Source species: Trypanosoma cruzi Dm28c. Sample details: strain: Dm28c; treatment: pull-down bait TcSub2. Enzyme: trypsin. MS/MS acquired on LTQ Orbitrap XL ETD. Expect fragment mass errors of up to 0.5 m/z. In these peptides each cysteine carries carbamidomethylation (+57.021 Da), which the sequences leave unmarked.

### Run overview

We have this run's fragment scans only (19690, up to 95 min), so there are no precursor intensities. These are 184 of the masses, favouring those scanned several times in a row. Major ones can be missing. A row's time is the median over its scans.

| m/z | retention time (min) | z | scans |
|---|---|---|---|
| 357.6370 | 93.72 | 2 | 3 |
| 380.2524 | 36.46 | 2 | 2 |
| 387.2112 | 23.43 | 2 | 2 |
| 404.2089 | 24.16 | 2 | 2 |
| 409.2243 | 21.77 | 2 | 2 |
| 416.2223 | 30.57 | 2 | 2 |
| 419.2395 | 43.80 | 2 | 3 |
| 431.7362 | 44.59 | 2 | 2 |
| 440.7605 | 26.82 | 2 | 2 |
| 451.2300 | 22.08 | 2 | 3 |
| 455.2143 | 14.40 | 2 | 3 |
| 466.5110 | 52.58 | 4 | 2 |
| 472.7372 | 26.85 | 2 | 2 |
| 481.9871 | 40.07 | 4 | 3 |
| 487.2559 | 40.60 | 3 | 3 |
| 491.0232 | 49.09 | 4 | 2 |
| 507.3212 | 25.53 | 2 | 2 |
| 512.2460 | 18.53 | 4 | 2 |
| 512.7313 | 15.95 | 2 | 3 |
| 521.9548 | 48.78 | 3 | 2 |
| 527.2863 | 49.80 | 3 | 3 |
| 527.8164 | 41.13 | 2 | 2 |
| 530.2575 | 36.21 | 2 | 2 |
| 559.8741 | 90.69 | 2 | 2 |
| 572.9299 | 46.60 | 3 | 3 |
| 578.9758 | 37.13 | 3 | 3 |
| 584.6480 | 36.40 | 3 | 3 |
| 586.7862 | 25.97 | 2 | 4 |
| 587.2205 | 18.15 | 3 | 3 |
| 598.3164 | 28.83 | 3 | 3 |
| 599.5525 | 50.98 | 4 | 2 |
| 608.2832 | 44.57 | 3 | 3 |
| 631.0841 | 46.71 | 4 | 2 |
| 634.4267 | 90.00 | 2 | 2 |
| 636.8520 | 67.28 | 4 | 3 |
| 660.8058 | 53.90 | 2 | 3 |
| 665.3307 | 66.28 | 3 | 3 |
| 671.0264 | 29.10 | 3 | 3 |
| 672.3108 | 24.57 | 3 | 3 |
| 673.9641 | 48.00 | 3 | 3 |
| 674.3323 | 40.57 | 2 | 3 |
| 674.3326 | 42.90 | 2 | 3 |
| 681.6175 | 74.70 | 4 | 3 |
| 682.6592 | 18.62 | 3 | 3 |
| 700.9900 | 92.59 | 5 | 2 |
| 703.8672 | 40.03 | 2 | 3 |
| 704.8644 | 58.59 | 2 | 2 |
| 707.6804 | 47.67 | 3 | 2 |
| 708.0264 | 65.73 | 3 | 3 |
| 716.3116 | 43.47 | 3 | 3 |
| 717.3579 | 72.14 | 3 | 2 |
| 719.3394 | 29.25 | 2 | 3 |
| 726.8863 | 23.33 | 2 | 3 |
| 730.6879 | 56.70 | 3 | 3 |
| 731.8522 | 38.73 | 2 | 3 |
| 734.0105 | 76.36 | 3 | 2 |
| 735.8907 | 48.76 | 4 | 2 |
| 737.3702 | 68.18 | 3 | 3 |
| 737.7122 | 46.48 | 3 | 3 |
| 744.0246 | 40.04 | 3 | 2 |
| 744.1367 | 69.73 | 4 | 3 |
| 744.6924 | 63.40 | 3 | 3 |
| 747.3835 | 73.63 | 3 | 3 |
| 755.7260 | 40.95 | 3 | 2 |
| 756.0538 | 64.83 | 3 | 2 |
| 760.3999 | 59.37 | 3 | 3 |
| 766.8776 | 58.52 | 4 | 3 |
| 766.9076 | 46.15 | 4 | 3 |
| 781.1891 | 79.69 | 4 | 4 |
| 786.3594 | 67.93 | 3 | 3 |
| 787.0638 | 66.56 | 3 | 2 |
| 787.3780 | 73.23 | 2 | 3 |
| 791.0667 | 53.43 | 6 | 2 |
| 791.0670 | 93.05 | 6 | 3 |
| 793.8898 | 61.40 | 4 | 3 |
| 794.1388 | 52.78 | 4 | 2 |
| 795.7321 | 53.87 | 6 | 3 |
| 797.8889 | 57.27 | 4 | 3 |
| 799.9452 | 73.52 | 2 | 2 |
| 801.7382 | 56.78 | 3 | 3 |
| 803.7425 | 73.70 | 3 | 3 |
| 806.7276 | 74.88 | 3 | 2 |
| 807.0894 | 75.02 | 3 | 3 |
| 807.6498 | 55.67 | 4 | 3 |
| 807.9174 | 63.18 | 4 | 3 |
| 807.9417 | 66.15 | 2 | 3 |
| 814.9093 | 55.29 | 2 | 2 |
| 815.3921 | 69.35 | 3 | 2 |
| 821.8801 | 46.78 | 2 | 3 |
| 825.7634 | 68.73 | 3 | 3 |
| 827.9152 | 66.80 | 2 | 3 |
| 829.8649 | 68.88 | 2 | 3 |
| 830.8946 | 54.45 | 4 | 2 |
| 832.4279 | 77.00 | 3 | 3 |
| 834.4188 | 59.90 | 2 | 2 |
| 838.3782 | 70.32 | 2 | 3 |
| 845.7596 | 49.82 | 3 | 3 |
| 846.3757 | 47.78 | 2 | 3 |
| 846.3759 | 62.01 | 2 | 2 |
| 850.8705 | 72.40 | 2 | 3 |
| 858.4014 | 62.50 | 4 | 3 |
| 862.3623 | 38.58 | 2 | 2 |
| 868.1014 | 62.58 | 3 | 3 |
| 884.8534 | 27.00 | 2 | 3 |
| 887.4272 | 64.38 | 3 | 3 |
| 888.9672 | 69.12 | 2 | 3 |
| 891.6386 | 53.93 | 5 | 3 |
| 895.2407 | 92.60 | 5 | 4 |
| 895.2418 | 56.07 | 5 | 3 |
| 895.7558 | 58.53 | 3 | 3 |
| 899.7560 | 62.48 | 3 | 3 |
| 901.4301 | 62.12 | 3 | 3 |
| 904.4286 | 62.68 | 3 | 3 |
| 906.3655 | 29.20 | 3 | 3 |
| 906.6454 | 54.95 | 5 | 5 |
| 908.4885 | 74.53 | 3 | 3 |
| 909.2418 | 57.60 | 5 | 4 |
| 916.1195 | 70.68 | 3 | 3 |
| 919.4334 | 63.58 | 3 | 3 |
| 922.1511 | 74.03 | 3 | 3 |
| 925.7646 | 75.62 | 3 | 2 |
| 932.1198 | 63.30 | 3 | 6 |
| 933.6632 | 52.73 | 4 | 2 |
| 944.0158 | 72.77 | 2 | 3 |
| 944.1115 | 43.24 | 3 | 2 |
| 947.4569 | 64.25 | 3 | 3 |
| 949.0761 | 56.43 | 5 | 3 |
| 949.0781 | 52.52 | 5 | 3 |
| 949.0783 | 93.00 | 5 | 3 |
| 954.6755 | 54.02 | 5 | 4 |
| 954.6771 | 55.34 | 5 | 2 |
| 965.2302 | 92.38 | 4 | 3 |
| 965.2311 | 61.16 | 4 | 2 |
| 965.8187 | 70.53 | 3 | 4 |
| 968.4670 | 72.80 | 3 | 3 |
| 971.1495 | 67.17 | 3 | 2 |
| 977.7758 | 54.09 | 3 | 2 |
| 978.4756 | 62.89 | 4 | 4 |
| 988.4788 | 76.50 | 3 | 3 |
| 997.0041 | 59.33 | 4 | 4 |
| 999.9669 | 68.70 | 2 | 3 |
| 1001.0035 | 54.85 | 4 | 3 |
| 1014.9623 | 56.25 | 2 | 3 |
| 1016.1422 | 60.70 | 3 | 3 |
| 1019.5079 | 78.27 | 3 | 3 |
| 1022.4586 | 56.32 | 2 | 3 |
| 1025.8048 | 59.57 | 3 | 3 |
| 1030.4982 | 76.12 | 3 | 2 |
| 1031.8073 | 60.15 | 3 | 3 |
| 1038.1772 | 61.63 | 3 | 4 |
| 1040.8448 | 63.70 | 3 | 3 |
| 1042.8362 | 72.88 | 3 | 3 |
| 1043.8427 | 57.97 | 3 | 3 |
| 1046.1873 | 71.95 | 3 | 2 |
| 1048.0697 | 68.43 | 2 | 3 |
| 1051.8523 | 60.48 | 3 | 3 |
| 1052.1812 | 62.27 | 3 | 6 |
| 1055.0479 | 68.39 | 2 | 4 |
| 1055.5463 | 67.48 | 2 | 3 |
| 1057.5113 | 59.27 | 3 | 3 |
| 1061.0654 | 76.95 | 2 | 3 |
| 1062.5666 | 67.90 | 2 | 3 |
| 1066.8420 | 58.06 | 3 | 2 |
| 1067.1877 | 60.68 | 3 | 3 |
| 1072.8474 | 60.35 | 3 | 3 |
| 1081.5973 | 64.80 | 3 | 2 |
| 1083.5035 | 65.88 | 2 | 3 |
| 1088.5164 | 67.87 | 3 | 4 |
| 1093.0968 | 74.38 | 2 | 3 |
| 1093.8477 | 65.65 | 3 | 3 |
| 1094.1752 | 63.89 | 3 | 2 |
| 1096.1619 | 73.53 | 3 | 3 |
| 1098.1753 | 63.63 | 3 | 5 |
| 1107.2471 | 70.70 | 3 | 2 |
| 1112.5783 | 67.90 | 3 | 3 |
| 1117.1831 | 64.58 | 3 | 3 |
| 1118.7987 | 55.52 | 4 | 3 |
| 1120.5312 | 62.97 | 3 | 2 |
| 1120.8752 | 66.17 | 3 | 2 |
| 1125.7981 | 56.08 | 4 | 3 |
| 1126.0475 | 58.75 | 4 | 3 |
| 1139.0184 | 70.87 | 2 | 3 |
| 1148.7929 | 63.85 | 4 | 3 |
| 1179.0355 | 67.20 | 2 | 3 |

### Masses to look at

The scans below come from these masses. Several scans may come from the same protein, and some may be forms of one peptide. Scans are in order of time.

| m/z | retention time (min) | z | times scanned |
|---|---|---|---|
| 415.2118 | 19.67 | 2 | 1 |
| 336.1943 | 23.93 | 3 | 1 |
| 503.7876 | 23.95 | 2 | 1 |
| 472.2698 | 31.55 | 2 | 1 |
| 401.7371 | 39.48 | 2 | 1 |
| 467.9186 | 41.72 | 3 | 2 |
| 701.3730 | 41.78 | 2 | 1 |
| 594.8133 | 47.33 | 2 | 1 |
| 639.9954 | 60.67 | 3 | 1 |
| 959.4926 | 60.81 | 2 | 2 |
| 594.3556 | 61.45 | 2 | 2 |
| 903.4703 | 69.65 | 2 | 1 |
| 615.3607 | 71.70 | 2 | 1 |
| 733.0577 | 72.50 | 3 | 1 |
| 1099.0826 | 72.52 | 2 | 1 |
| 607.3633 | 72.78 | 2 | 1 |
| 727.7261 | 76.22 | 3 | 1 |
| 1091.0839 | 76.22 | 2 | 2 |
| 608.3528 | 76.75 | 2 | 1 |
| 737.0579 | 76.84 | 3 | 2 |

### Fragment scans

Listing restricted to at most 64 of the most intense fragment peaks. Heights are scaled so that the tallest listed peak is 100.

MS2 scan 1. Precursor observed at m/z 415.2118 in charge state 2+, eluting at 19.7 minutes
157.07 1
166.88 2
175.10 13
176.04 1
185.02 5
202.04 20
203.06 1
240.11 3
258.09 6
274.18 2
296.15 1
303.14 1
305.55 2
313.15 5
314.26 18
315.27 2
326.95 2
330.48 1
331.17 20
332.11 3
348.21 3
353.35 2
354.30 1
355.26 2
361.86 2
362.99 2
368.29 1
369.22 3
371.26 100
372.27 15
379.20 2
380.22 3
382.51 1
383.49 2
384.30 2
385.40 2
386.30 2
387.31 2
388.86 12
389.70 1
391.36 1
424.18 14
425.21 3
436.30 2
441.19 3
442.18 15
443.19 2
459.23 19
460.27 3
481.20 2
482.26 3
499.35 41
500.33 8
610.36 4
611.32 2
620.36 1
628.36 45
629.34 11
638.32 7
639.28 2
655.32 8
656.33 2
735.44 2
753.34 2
Interpreted peaks:
175.10,y(1)
274.18,y(2)
371.26,y(3)
499.35,y(4)
628.36,y(5)
202.04,b(2)
331.17,b(3)
459.23,b(4)
655.32,b(6)
482.26,y(4)-17
610.36,y(5)-18
185.02,b(2)-17
313.15,b(3)-18
314.26,b(3)-17
441.19,b(4)-18
442.18,b(4)-17
638.32,b(6)-17
372.27,y(3) iso1
443.19,b(4)-17 iso1
460.27,b(4) iso1
500.33,y(4) iso1
629.34,y(5) iso1
639.28,b(6)-17 iso1
656.33,b(6) iso1
Candidate sequences:
* SNEQPVR (99%)

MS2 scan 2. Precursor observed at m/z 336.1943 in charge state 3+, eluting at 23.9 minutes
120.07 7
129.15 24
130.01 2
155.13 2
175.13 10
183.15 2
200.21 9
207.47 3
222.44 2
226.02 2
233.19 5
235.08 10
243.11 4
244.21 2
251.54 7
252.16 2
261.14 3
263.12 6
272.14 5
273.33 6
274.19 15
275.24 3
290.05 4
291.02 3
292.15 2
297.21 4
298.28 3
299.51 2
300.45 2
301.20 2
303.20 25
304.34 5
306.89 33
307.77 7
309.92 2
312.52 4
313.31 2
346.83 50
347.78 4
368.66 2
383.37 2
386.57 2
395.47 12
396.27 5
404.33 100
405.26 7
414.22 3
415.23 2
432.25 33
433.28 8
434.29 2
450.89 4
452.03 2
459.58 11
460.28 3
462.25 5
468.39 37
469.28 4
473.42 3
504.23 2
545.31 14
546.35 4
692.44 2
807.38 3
Interpreted peaks:
175.13,y(1)
303.20,y(2)
432.25,y(3)
545.31,y(4)
273.33,y(4)(2+)
692.44,y(5)
346.83,y(5)(2+)
807.38,y(6)
404.33,y(6)(2+)
468.39,y(7)(2+)
200.21,b(2)
462.25,b(4)
414.22,y(3)-18
395.47,y(6)-18(2+)
183.15,b(2)-17
459.58,y(7)-18(2+) or y(7)-17(2+)
120.07,immonium F
433.28,y(3) iso1
546.35,y(4) iso1
Candidate sequences:
* AKDFLEKR (99%)

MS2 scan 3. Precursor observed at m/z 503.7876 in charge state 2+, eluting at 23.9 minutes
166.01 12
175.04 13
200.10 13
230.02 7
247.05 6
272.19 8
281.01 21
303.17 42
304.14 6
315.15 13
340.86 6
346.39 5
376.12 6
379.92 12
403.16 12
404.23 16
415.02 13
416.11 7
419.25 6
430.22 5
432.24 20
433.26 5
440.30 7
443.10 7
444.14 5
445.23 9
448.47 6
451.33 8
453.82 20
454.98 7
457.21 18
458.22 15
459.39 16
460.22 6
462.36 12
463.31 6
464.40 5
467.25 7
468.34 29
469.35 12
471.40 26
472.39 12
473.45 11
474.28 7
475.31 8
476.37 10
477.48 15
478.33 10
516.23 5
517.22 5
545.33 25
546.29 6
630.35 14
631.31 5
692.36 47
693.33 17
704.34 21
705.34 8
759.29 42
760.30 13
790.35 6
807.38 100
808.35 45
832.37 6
Same neutral mass as scan 2, at another charge and at about the same time. The peaks in common include scan 2's y(1), y(2), y(3), y(4), y(5), y(6), y(6)(2+) and y(7)(2+).
Interpreted peaks:
175.04,y(1)
303.17,y(2)
432.24,y(3)
545.33,y(4)
692.36,y(5)
807.38,y(6)
404.23,y(6)(2+)
468.34,y(7)(2+)
200.10,b(2)
315.15,b(3)
704.34,b(6)
832.37,b(7)
790.35,y(6)-17
445.23,b(4)-17
433.26,y(3) iso1
546.29,y(4) iso1
693.33,y(5) iso1
705.34,b(6) iso1
808.35,y(6) iso1
Candidate sequences:
* AKDFLEKR (99%)

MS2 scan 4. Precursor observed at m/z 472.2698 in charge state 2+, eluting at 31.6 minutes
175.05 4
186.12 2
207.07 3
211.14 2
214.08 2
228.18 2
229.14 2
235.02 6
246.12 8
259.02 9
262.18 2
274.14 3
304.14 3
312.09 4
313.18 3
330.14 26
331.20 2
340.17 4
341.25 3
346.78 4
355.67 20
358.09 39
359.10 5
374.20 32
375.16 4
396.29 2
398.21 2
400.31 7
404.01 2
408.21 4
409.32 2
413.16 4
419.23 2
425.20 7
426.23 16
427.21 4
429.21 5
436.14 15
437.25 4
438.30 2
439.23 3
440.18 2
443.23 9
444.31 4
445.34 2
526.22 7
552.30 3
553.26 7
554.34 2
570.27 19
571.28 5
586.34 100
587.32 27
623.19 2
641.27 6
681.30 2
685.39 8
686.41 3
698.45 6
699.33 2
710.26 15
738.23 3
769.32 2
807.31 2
Interpreted peaks:
175.05,y(1)
246.12,y(2)
374.20,y(3)
586.34,y(5)
685.39,y(6)
259.02,b(3)
358.09,b(4)
570.27,b(6)
698.45,b(7)
769.32,b(8)
340.17,b(4)-18
552.30,b(6)-18
553.26,b(6)-17
330.14,a(4)
443.23,a(5)
359.10,b(4) iso1
375.16,y(3) iso1
554.34,b(6)-17 iso1
571.28,b(6) iso1
587.32,y(5) iso1
686.41,y(6) iso1
699.33,b(7) iso1
Candidate sequences:
* GSNVLVQAR (99%)

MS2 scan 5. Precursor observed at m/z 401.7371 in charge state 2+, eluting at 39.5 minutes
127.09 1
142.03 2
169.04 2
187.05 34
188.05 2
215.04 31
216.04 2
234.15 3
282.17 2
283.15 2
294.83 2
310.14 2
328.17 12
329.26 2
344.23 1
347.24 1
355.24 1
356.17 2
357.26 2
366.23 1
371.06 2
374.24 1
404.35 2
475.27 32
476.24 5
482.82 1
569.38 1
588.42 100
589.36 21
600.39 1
Interpreted peaks:
234.15,y(2)
475.27,y(5)
588.42,y(6)
294.83,y(6)(2+)
215.04,b(2)
328.17,b(3)
310.14,b(3)-18
187.05,a(2)
476.24,y(5) iso1
589.36,y(6) iso1
Candidate sequences:
* DVIAGISK (99%)

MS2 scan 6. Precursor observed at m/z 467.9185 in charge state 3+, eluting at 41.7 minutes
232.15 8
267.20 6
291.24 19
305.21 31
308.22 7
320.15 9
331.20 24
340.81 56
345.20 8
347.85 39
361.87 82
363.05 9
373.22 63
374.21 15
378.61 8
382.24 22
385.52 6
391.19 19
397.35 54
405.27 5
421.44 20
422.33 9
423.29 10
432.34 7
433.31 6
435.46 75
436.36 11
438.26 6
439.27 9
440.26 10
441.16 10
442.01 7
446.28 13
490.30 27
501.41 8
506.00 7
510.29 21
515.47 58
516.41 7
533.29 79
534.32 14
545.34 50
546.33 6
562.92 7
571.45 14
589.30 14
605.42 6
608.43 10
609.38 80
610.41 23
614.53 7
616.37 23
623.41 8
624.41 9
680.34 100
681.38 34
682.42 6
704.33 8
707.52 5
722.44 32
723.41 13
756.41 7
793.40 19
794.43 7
Interpreted peaks:
373.22,y(3)
533.29,y(4)
267.20,y(4)(2+)
680.34,y(5)
340.81,y(5)(2+)
793.40,y(6)
397.35,y(6)(2+)
439.27,b(5)
510.29,b(6)
609.38,b(7)
305.21,b(7)(2+)
722.44,b(8)
361.87,b(8)(2+)
435.46,b(9)(2+)
515.47,b(10)(2+)
614.53,b(12)(2+)
374.21,y(3) iso1
534.32,y(4) iso1
610.41,b(7) iso1
681.38,y(5) iso1
723.41,b(8) iso1
794.43,y(6) iso1
Candidate sequences:
* GRGPAAVIFCPTR (99%)

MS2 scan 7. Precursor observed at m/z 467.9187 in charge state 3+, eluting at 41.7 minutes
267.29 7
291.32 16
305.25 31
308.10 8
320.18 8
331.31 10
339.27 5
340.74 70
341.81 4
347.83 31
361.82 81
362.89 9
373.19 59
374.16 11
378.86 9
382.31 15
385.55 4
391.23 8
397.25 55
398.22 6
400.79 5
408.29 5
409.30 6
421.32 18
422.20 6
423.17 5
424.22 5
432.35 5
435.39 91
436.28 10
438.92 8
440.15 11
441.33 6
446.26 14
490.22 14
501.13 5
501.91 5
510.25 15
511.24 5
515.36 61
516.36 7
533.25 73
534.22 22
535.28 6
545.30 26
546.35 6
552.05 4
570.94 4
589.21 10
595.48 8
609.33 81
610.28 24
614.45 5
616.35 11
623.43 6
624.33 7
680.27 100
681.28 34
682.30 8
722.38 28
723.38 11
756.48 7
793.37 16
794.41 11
The same precursor as scan 6 and at about the same time. The peaks in common include scan 6's b(10)(2+), b(12)(2+), y(3), y(4), y(5), y(5)(2+), y(6) and y(6)(2+).
Interpreted peaks:
373.19,y(3)
533.25,y(4)
680.27,y(5)
340.74,y(5)(2+)
793.37,y(6)
397.25,y(6)(2+)
510.25,b(6)
609.33,b(7)
305.25,b(7)(2+)
722.38,b(8)
361.82,b(8)(2+)
435.39,b(9)(2+)
515.36,b(10)(2+)
614.45,b(12)(2+)
374.16,y(3) iso1
511.24,b(6) iso1
534.22,y(4) iso1
610.28,b(7) iso1
681.28,y(5) iso1
723.38,b(8) iso1
Candidate sequences:
* GRGPAAVIFCPTR (99%)

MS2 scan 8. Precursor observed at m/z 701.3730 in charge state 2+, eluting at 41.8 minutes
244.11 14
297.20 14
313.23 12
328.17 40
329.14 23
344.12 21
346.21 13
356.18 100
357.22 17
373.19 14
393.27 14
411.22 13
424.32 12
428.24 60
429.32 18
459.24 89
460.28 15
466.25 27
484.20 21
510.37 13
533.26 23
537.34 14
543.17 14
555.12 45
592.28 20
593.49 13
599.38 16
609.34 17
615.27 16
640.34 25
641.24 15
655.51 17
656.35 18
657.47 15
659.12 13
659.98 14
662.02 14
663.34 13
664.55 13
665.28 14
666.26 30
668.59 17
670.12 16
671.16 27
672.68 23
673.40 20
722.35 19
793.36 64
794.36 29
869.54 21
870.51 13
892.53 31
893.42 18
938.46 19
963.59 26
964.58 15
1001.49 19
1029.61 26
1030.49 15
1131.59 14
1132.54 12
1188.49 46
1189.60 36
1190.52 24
Same neutral mass as scan 6, in a different charge state and at about the same time. Shared peaks include that scan's b(6), b(7), y(3), y(4) and y(6).
Interpreted peaks:
373.19,y(3)
533.26,y(4)
793.36,y(6)
892.53,y(7)
963.59,y(8)
1131.59,y(10)
1188.49,y(11)
510.37,b(6)
609.34,b(7)
869.54,b(9)
1029.61,b(10)
356.18,y(3)-17
663.34,y(5)-17
592.28,b(7)-17
411.22,a(5)
357.22,y(3)-17 iso1
794.36,y(6) iso1
870.51,b(9) iso1
893.42,y(7) iso1
964.58,y(8) iso1
1030.49,b(10) iso1
1132.54,y(10) iso1
1189.60,y(11) iso1
Candidate sequences:
* GRGPAAVIFCPTR (99%)

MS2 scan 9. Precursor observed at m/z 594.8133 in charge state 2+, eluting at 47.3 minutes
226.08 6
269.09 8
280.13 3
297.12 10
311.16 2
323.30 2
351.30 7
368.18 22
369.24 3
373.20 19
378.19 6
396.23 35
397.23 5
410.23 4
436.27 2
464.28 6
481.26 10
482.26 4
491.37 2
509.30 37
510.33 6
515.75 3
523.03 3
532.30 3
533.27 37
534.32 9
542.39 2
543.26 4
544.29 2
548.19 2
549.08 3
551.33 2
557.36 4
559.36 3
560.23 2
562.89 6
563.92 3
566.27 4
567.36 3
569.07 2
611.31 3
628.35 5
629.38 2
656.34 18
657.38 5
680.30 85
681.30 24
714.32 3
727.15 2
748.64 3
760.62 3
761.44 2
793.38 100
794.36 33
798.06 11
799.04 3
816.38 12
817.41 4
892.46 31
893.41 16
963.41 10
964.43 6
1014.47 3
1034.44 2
Compared with scan 8, the neutral mass is about 213.12 Da lighter. The peaks in common include scan 8's y(3), y(4), y(6), y(7) and y(8). Shifted by that mass: that scan's b(6) to 297.12 (b(4) here), b(7) to 396.23 (b(5) here), b(9) to 656.34 (b(7) here), b(10) to 816.38 (b(8) here).
Interpreted peaks:
373.20,y(3)
533.27,y(4)
680.30,y(5)
793.38,y(6)
892.46,y(7)
963.41,y(8)
1034.44,y(9)
566.27,y(10)(2+)
226.08,b(3)
297.12,b(4)
396.23,b(5)
509.30,b(6)
656.34,b(7)
816.38,b(8)
1014.47,b(10)
378.19,b(5)-18
491.37,b(6)-18
269.09,a(4)
368.18,a(5)
481.26,a(6)
628.35,a(7)
510.33,b(6) iso1
534.32,y(4) iso1
657.38,b(7) iso1
681.30,y(5) iso1
794.36,y(6) iso1
817.41,b(8) iso1
893.41,y(7) iso1
964.43,y(8) iso1
Candidate sequences:
* GPAAVIFCPTR (99%)

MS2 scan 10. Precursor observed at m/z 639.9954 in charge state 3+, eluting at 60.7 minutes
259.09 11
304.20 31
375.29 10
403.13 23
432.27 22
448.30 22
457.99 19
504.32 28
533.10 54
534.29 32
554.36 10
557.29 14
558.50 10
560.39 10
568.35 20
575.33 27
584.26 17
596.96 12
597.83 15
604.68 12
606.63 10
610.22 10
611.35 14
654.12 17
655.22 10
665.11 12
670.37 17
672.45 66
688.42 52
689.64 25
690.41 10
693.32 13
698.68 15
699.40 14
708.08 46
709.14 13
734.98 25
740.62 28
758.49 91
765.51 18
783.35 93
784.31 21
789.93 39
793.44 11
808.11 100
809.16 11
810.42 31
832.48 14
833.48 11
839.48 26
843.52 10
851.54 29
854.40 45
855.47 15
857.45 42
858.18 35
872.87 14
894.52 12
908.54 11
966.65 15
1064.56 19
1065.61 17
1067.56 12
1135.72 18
Interpreted peaks:
432.27,y(3)
783.35,y(6)
854.40,y(7)
1067.56,y(10)
672.45,y(12)(2+)
708.08,y(13)(2+)
758.49,y(14)(2+)
857.45,y(16)(2+)
504.32,b(5)
575.33,b(6)
688.42,b(7)
851.54,b(8)
908.54,b(9)
1064.56,b(11)
533.10,b(11)(2+)
1135.72,b(12)
568.35,b(12)(2+)
693.32,b(14)(2+)
557.29,b(6)-18
670.37,b(7)-18
734.98,b(15)-18(2+)
375.29,a(4)
304.20,y(2) or b(3)
808.11,y(15)(2+) or b(16)(2+)
784.31,y(6) iso1
855.47,y(7) iso1
Candidate sequences:
* GFVVTALYGGVAYSTQER (99%)

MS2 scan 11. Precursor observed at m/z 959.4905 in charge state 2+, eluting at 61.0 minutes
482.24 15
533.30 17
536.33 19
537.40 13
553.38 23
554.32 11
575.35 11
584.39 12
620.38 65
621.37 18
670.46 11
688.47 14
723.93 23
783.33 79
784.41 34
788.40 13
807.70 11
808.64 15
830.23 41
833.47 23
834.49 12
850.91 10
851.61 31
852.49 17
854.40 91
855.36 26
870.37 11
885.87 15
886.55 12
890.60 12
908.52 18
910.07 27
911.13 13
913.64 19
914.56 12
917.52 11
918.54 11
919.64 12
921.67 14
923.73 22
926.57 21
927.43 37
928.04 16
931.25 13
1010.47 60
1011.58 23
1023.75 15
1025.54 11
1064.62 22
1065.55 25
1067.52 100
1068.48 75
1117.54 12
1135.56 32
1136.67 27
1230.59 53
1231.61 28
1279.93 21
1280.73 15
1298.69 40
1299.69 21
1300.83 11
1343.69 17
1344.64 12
Same neutral mass as scan 10, at another charge and at about the same time. The peaks in common include that scan's b(7), b(8), b(9), b(11), b(12), y(6), y(7) and y(10).
Interpreted peaks:
533.30,y(4)
620.38,y(5)
783.33,y(6)
854.40,y(7)
1010.47,y(9)
1067.52,y(10)
1230.59,y(11)
1343.69,y(12)
575.35,b(6)
688.47,b(7)
851.61,b(8)
908.52,b(9)
1064.62,b(11)
1135.56,b(12)
1298.69,b(13)
670.46,b(7)-18
833.47,b(8)-18
1117.54,b(12)-18
621.37,y(5) iso1
784.41,y(6) iso1
834.49,b(8)-18 iso1
852.49,b(8) iso1
855.36,y(7) iso1
1011.58,y(9) iso1
1068.48,y(10) iso1
1136.67,b(12) iso1
1231.61,y(11) iso1
1299.69,b(13) iso1
1344.64,y(12) iso1
Candidate sequences:
* GFVVTALYGGVAYSTQER (99%)

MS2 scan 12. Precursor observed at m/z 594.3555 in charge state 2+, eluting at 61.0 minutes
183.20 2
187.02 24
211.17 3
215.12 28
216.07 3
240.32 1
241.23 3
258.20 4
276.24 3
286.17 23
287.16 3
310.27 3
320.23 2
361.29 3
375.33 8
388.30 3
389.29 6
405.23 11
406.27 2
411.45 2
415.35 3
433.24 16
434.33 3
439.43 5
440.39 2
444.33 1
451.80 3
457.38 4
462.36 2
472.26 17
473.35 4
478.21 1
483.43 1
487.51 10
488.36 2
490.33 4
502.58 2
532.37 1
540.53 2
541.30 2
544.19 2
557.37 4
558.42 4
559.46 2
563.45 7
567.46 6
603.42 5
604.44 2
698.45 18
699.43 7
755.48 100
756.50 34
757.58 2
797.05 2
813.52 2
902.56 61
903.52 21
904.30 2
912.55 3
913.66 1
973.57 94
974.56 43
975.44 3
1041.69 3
Interpreted peaks:
276.24,y(2)
375.33,y(3)
698.45,y(6)
755.48,y(7)
902.56,y(8)
451.80,y(8)(2+)
973.57,y(9)
487.51,y(9)(2+)
215.12,b(2)
286.17,b(3)
433.24,b(4)
490.33,b(5)
603.42,b(6)
813.52,b(8)
912.55,b(9)
1041.69,b(10)
567.46,y(5)-18
415.35,b(4)-18
472.26,b(5)-18
187.02,a(2)
405.23,a(4)
462.36,a(5)
434.33,b(4) iso1
473.35,b(5)-18 iso1
604.44,b(6) iso1
699.43,y(6) iso1
756.50,y(7) iso1
903.52,y(8) iso1
913.66,b(9) iso1
974.56,y(9) iso1
Candidate sequences:
* TLAFGIPIVEK (99%)

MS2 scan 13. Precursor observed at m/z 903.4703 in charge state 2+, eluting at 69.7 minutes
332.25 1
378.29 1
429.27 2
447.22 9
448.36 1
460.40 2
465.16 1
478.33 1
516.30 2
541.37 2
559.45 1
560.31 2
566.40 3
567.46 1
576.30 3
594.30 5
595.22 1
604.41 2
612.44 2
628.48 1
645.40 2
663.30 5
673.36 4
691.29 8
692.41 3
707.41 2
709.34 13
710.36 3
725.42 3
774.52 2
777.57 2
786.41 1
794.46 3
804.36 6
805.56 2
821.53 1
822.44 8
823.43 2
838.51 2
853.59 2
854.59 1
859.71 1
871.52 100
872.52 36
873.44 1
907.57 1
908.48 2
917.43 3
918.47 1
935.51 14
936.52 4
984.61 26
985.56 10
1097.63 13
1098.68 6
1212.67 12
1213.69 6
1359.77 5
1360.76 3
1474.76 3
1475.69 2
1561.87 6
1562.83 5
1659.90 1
Interpreted peaks:
774.52,y(7)
871.52,y(8)
984.61,y(9)
1097.63,y(10)
1212.67,y(11)
1359.77,y(12)
1474.76,y(13)
1561.87,y(14)
447.22,b(4)
594.30,b(5)
709.34,b(6)
822.44,b(7)
935.51,b(8)
1475.69,b(13)
1659.90,b(15)
429.27,b(4)-18
576.30,b(5)-18
691.29,b(6)-18
804.36,b(7)-18
917.43,b(8)-18
566.40,a(5)
794.46,a(7)
448.36,b(4) iso1
595.22,b(5) iso1
692.41,b(6)-18 iso1
710.36,b(6) iso1
805.56,b(7)-18 iso1
823.43,b(7) iso1
872.52,y(8) iso1
936.52,b(8) iso1
985.56,y(9) iso1
1098.68,y(10) iso1
1213.69,y(11) iso1
1360.76,y(12) iso1
1562.83,y(14) iso1
Candidate sequences:
* PFSDFDLLPNTVEALK (99%)

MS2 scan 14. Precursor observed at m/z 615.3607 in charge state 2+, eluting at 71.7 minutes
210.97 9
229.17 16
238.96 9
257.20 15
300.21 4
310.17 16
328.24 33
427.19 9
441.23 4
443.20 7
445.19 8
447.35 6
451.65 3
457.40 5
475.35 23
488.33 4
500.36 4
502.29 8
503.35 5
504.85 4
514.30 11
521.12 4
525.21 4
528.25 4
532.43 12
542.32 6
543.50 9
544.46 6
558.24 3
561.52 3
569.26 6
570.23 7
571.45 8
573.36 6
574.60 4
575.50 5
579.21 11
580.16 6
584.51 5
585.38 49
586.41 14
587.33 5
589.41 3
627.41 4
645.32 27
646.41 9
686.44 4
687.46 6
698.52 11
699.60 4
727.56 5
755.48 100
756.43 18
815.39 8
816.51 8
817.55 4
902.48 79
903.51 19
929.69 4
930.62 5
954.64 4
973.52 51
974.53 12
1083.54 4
Relative to scan 12, the neutral mass is about 42.01 Da heavier. Recurring here: scan 12's y(6), y(7), y(8) and y(9). Shifted by that mass: scan 12's b(2) to 257.20, b(3) to 328.24, b(4) to 475.35, b(5) to 532.43, b(6) to 645.32.
Interpreted peaks:
488.33,y(4)
585.38,y(5)
698.52,y(6)
755.48,y(7)
902.48,y(8)
973.52,y(9)
257.20,b(2)
328.24,b(3)
475.35,b(4)
532.43,b(5)
645.32,b(6)
954.64,b(9)
1083.54,b(10)
310.17,b(3)-18
457.40,b(4)-18
514.30,b(5)-18
627.41,b(6)-18
229.17,a(2)
300.21,a(3)
447.35,a(4)
586.41,y(5) iso1
646.41,b(6) iso1
699.60,y(6) iso1
756.43,y(7) iso1
903.51,y(8) iso1
974.53,y(9) iso1
Candidate sequences:
* (+42.01)-TLAFGIPIVEK (75%)
* other (25%)

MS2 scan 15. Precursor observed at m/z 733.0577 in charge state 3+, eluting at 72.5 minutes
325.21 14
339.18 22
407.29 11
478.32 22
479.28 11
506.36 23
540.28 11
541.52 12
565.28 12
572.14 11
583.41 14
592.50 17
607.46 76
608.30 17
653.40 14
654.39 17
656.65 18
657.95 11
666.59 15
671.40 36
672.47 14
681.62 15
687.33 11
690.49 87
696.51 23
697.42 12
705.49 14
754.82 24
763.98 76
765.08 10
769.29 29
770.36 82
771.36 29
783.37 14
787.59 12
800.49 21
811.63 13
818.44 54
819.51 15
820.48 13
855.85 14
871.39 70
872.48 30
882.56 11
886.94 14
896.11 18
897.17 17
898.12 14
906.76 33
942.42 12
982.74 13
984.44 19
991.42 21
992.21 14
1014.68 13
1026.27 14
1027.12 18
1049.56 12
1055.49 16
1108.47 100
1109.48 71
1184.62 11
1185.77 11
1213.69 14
Interpreted peaks:
407.29,y(3)
478.32,y(4)
770.36,y(6)
871.39,y(7)
984.44,y(8)
1055.49,y(9)
592.50,y(10)(2+)
690.49,y(12)(2+)
763.98,y(13)(2+)
906.76,y(16)(2+)
671.40,b(7)
818.44,b(8)
1014.68,b(10)
1213.69,b(12)
896.11,b(17)(2+)
1026.27,b(19)(2+)
540.28,b(6)-18
653.40,b(7)-18
654.39,b(7)-17
705.49,b(14)-18(2+)
886.94,b(17)-18(2+)
607.46,b(12)(2+) or y(5)
672.47,b(7) iso1
771.36,y(6) iso1
819.51,b(8) iso1
872.48,y(7) iso1
Candidate sequences:
* SQGITALFPVQALTYEAIM(+15.99)K (99%)

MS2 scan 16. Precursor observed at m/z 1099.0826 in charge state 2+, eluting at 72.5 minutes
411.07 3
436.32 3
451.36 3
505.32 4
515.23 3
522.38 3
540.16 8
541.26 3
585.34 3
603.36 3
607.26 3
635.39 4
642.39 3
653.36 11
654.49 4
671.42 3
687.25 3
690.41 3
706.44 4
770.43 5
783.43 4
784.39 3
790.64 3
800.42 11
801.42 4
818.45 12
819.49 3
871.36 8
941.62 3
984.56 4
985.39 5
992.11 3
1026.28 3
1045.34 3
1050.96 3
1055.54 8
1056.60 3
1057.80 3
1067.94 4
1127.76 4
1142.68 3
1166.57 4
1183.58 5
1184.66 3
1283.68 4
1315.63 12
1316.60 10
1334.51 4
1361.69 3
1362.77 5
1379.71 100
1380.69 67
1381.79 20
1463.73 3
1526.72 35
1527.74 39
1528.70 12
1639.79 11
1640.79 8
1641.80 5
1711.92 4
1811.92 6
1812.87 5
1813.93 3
Same neutral mass as scan 15, in a different charge state and at about the same time. Recurring here: that scan's b(7), b(8), y(6), y(7), y(8), y(9) and y(12)(2+).
Interpreted peaks:
607.26,y(5)
770.43,y(6)
871.36,y(7)
984.56,y(8)
1055.54,y(9)
1183.58,y(10)
1379.71,y(12)
690.41,y(12)(2+)
1526.72,y(13)
1639.79,y(14)
1811.92,y(16)
671.42,b(7)
818.45,b(8)
1142.68,b(11)
1166.57,y(10)-17
1361.69,y(12)-18
1362.77,y(12)-17
653.36,b(7)-18
800.42,b(8)-18
654.49,b(7)-18 iso1
819.49,b(8) iso1
1056.60,y(9) iso1
1184.66,y(10) iso1
1380.69,y(12) iso1
1527.74,y(13) iso1
1640.79,y(14) iso1
1812.87,y(16) iso1
Candidate sequences:
* SQGITALFPVQALTYEAIM(+15.99)K (99%)

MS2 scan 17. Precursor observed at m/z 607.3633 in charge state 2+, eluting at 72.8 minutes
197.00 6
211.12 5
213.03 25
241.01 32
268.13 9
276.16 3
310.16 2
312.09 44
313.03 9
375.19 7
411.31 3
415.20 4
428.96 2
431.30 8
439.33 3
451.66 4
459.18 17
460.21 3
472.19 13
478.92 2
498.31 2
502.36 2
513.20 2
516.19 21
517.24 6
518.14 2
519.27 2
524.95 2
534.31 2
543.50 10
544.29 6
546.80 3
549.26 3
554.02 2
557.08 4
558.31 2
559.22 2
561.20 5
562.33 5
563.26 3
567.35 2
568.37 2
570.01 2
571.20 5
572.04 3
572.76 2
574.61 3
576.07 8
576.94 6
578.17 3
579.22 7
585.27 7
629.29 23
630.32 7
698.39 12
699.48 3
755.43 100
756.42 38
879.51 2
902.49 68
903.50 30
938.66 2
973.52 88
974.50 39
Relative to scan 12, the neutral mass is about 26.02 Da heavier. The peaks in common include that scan's y(2), y(3), y(6), y(7), y(8), y(8)(2+) and y(9). Moved by the same mass: scan 12's b(2) to 241.01, b(3) to 312.09, b(4) to 459.18, b(5) to 516.19, b(6) to 629.29.
Interpreted peaks:
276.16,y(2)
375.19,y(3)
585.27,y(5)
698.39,y(6)
755.43,y(7)
902.49,y(8)
451.66,y(8)(2+)
973.52,y(9)
241.01,b(2)
312.09,b(3)
459.18,b(4)
516.19,b(5)
629.29,b(6)
567.35,y(5)-18
213.03,a(2)
431.30,a(4)
460.21,b(4) iso1
517.24,b(5) iso1
630.32,b(6) iso1
699.48,y(6) iso1
756.42,y(7) iso1
903.50,y(8) iso1
974.50,y(9) iso1
Candidate sequences:
* (+26.02)-TLAFGIPIVEK (85%)
* other (15%)

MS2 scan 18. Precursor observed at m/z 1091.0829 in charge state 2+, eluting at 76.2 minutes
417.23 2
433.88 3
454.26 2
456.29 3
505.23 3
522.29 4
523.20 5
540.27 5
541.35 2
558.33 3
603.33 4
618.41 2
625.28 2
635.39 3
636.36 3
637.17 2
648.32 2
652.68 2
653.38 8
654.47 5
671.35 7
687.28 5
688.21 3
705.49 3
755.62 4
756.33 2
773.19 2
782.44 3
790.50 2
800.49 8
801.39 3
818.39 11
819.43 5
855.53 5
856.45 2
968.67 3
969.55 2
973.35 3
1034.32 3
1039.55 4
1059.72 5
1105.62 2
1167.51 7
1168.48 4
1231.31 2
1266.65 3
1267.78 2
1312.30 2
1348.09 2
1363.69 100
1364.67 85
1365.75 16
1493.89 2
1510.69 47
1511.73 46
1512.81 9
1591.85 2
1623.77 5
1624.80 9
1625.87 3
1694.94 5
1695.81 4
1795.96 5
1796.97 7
Compared with scan 16, the neutral mass is about 16.00 Da lighter. Shared peaks include scan 16's b(7) and b(8). Moved by the same mass: scan 16's y(7) to 855.53, y(9) to 1039.55, y(10) to 1167.51, y(12) to 1363.69, y(13) to 1510.69.
Interpreted peaks:
855.53,y(7)
1039.55,y(9)
1167.51,y(10)
1266.65,y(11)
1363.69,y(12)
1510.69,y(13)
1623.77,y(14)
1694.94,y(15)
1795.96,y(16)
558.33,b(6)
671.35,b(7)
818.39,b(8)
540.27,b(6)-18
653.38,b(7)-18
800.49,b(8)-18
790.50,a(8)
819.43,b(8) iso1
856.45,y(7) iso1
1168.48,y(10) iso1
1267.78,y(11) iso1
1364.67,y(12) iso1
1511.73,y(13) iso1
1695.81,y(15) iso1
1796.97,y(16) iso1
Candidate sequences:
* SQGITALFPVQALTYEAIMK (99%)

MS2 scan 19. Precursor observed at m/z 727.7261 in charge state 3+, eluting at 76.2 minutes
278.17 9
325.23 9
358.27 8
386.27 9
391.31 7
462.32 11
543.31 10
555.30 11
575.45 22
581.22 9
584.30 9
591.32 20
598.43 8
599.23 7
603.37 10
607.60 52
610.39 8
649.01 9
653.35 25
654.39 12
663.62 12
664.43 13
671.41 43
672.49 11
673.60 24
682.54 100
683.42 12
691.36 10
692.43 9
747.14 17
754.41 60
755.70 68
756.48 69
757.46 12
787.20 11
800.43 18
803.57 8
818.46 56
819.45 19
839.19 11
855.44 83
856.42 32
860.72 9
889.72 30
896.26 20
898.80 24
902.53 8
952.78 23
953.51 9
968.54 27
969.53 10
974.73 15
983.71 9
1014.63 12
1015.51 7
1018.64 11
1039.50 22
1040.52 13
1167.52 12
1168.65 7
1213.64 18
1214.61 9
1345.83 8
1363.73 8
Same neutral mass as scan 18, in a different charge state and at about the same time. Recurring here: that scan's b(7), b(8), y(7), y(9), y(10) and y(12).
Interpreted peaks:
278.17,y(2)
391.31,y(3)
462.32,y(4)
591.32,y(5)
754.41,y(6)
855.44,y(7)
968.54,y(8)
1039.50,y(9)
1167.52,y(10)
584.30,y(10)(2+)
1363.73,y(12)
682.54,y(12)(2+)
755.70,y(13)(2+)
898.80,y(16)(2+)
983.71,y(18)(2+)
386.27,b(4)
671.41,b(7)
818.46,b(8)
1014.63,b(10)
1213.64,b(12)
607.60,b(12)(2+)
860.72,b(16)(2+)
896.26,b(17)(2+)
952.78,b(18)(2+)
575.45,y(10)-18(2+)
803.57,y(14)-18(2+)
974.73,y(18)-18(2+)
653.35,b(7)-18
800.43,b(8)-18
598.43,b(12)-18(2+)
358.27,a(4)
672.49,b(7) iso1
819.45,b(8) iso1
856.42,y(7) iso1
969.53,y(8) iso1
1015.51,b(10) iso1
1040.52,y(9) iso1
1168.65,y(10) iso1
1214.61,b(12) iso1
Candidate sequences:
* SQGITALFPVQALTYEAIMK (99%)

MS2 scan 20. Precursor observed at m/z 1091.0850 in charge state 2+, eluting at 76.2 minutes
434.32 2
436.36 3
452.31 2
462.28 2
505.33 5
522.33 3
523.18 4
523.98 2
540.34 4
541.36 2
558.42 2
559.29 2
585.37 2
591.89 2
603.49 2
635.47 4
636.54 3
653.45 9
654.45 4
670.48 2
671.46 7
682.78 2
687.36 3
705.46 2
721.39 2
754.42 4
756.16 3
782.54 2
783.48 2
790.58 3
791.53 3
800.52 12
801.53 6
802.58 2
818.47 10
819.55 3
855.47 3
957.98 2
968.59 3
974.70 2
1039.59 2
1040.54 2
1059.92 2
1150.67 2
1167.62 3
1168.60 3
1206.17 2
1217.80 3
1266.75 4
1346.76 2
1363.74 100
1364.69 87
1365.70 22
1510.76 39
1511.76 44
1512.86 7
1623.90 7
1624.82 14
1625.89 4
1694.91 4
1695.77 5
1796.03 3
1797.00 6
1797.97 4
The same neutral mass as scan 19, in a different charge state and at about the same time. The peaks in common include that scan's y(4), y(6), y(7), y(8), y(9), y(10), y(12) and y(13)(2+).
Interpreted peaks:
462.28,y(4)
754.42,y(6)
855.47,y(7)
968.59,y(8)
1039.59,y(9)
1167.62,y(10)
1266.75,y(11)
1363.74,y(12)
1510.76,y(13)
756.16,y(13)(2+)
1623.90,y(14)
1694.91,y(15)
1796.03,y(16)
671.46,b(7)
818.47,b(8)
1346.76,y(12)-17
540.34,b(6)-18
653.45,b(7)-18
800.52,b(8)-18
790.58,a(8)
819.55,b(8) iso1
1040.54,y(9) iso1
1168.60,y(10) iso1
1364.69,y(12) iso1
1511.76,y(13) iso1
1695.77,y(15) iso1
Candidate sequences:
* SQGITALFPVQALTYEAIMK (99%)

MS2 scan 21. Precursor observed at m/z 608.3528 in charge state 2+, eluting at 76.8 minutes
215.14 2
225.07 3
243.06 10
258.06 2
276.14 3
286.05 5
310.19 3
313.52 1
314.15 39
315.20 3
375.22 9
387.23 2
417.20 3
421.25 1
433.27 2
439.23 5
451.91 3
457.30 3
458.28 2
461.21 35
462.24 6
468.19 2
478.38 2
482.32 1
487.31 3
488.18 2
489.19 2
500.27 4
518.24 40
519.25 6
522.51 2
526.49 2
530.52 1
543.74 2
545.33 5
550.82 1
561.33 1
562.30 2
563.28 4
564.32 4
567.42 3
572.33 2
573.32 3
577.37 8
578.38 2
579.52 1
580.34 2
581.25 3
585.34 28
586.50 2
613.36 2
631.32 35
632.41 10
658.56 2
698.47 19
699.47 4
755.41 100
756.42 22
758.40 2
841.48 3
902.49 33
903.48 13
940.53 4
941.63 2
Relative to scan 12, the neutral mass is about 27.99 Da heavier. The peaks in common include scan 12's y(2), y(3), y(6), y(7), y(8), y(8)(2+) and y(9)(2+). Shifted by that mass: that scan's b(2) to 243.06, b(3) to 314.15, b(4) to 461.21, b(5) to 518.24, b(6) to 631.32.
Interpreted peaks:
276.14,y(2)
375.22,y(3)
585.34,y(5)
698.47,y(6)
755.41,y(7)
902.49,y(8)
451.91,y(8)(2+)
487.31,y(9)(2+)
243.06,b(2)
314.15,b(3)
461.21,b(4)
518.24,b(5)
631.32,b(6)
841.48,b(8)
940.53,b(9)
258.06,y(2)-18
567.42,y(5)-18
225.07,b(2)-18
500.27,b(5)-18
215.14,a(2)
433.27,a(4)
462.24,b(4) iso1
519.25,b(5) iso1
586.50,y(5) iso1
632.41,b(6) iso1
699.47,y(6) iso1
756.42,y(7) iso1
903.48,y(8) iso1
941.63,b(9) iso1
Candidate sequences:
* (+27.99)-TLAFGIPIVEK (90%)

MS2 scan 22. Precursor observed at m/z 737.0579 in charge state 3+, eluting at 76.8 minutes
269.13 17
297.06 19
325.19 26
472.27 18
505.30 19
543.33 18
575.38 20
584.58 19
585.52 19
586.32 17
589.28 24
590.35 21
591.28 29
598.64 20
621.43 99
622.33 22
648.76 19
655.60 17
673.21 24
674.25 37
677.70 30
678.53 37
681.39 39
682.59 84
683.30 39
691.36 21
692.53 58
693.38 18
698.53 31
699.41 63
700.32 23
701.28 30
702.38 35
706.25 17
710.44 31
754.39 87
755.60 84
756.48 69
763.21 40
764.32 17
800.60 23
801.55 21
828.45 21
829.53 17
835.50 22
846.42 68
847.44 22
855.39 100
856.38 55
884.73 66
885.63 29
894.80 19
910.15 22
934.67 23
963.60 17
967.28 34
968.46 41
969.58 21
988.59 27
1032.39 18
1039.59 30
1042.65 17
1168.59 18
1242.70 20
Interpreted peaks:
591.28,y(5)
754.39,y(6)
855.39,y(7)
968.46,y(8)
1039.59,y(9)
584.58,y(10)(2+)
682.59,y(12)(2+)
699.41,b(7)
846.42,b(8)
1042.65,b(10)
621.43,b(12)(2+)
910.15,b(17)(2+)
575.38,y(10)-18(2+)
681.39,b(7)-18
828.45,b(8)-18
700.32,b(7) iso1
847.44,b(8) iso1
856.38,y(7) iso1
969.58,y(8) iso1
Candidate sequences:
* S(+27.99)QGITALFPVQALTYEAIMK (15%)
* SQGIT(+27.99)ALFPVQALTYEAIMK (10%)
* (+27.99)-SQGITALFPVQALTYEAIMK (10%)
* other (65%)

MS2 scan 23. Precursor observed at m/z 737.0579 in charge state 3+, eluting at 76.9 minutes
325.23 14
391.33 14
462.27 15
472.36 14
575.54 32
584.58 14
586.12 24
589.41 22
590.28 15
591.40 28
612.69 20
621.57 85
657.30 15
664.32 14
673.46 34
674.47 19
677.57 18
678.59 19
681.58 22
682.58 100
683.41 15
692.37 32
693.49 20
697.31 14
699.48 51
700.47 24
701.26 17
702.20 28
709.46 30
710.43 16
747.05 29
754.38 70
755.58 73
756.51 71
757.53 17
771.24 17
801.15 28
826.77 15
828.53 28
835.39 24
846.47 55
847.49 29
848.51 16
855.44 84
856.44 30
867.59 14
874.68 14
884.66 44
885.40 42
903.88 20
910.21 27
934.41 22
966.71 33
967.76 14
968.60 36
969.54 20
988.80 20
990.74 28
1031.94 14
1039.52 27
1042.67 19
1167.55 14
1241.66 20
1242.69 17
Interpreted peaks:
391.33,y(3)
462.27,y(4)
591.40,y(5)
754.38,y(6)
855.44,y(7)
968.60,y(8)
1039.52,y(9)
1167.55,y(10)
584.58,y(10)(2+)
682.58,y(12)(2+)
699.48,b(7)
846.47,b(8)
1042.67,b(10)
586.12,b(11)(2+)
1241.66,b(12)
621.57,b(12)(2+)
874.68,b(16)(2+)
910.21,b(17)(2+)
966.71,b(18)(2+)
747.05,y(13)-18(2+)
828.53,b(8)-18
801.15,b(15)-18(2+)
700.47,b(7) iso1
847.49,b(8) iso1
856.44,y(7) iso1
969.54,y(8) iso1
1242.69,b(12) iso1
Candidate sequences:
* S(+27.99)QGITALFPVQALTYEAIMK (35%)
* SQGIT(+27.99)ALFPVQALTYEAIMK (25%)
* (+27.99)-SQGITALFPVQALTYEAIMK (25%)
* other (15%)

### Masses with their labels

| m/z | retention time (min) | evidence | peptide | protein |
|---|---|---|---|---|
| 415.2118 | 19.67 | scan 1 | SNEQPVR | RNA helicase (V5BEY7) |
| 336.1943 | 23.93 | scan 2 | AKDFLEKR | RNA helicase (V5BEY7) |
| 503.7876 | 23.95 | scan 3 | AKDFLEKR | RNA helicase (V5BEY7) |
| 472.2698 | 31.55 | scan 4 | GSNVLVQAR | RNA helicase (V5BEY7) |
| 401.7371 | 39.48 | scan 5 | DVIAGISK | RNA helicase (V5BEY7) |
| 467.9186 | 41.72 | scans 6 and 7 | GRGPAAVIFCPTR | RNA helicase (V5BEY7) |
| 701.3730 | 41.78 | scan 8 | GRGPAAVIFCPTR | RNA helicase (V5BEY7) |
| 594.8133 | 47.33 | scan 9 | GPAAVIFCPTR | RNA helicase (V5BEY7) |
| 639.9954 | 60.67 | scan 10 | GFVVTALYGGVAYSTQER | RNA helicase (V5BEY7) |
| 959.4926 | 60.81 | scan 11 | GFVVTALYGGVAYSTQER | RNA helicase (V5BEY7) |
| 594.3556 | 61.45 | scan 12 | TLAFGIPIVEK | RNA helicase (V5BEY7) |
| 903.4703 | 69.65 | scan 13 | PFSDFDLLPNTVEALK | RNA helicase (V5BEY7) |
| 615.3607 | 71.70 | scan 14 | (+42.01)-TLAFGIPIVEK (uncertain) | RNA helicase (V5BEY7), if the peptide is right |
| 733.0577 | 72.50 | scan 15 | SQGITALFPVQALTYEAIM(+15.99)K | RNA helicase (V5BEY7) |
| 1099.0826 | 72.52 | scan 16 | SQGITALFPVQALTYEAIM(+15.99)K | RNA helicase (V5BEY7) |
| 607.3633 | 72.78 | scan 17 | (+26.02)-TLAFGIPIVEK | RNA helicase (V5BEY7) |
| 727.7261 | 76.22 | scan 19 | SQGITALFPVQALTYEAIMK | RNA helicase (V5BEY7) |
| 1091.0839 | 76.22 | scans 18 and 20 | SQGITALFPVQALTYEAIMK | RNA helicase (V5BEY7) |
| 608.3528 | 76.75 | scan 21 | (+27.99)-TLAFGIPIVEK | RNA helicase (V5BEY7) |
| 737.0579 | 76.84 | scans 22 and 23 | S(+27.99)QGITALFPVQALTYEAIMK (site uncertain) | RNA helicase (V5BEY7) |

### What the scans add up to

- Scans 1, 2, 3, 4, 5, 6, 7, 8, 9, 10, 11, 12, 13, 15, 16, 17, 18, 19, 20, 21 and 23: 10 peptides of RNA helicase (TCDM_07268, V5BEY7). These scans cover residues 51-95, 101-111, 118-137, 145-170 and 186-193 of its 616 residues. Scans 14 and 22 may belong here too.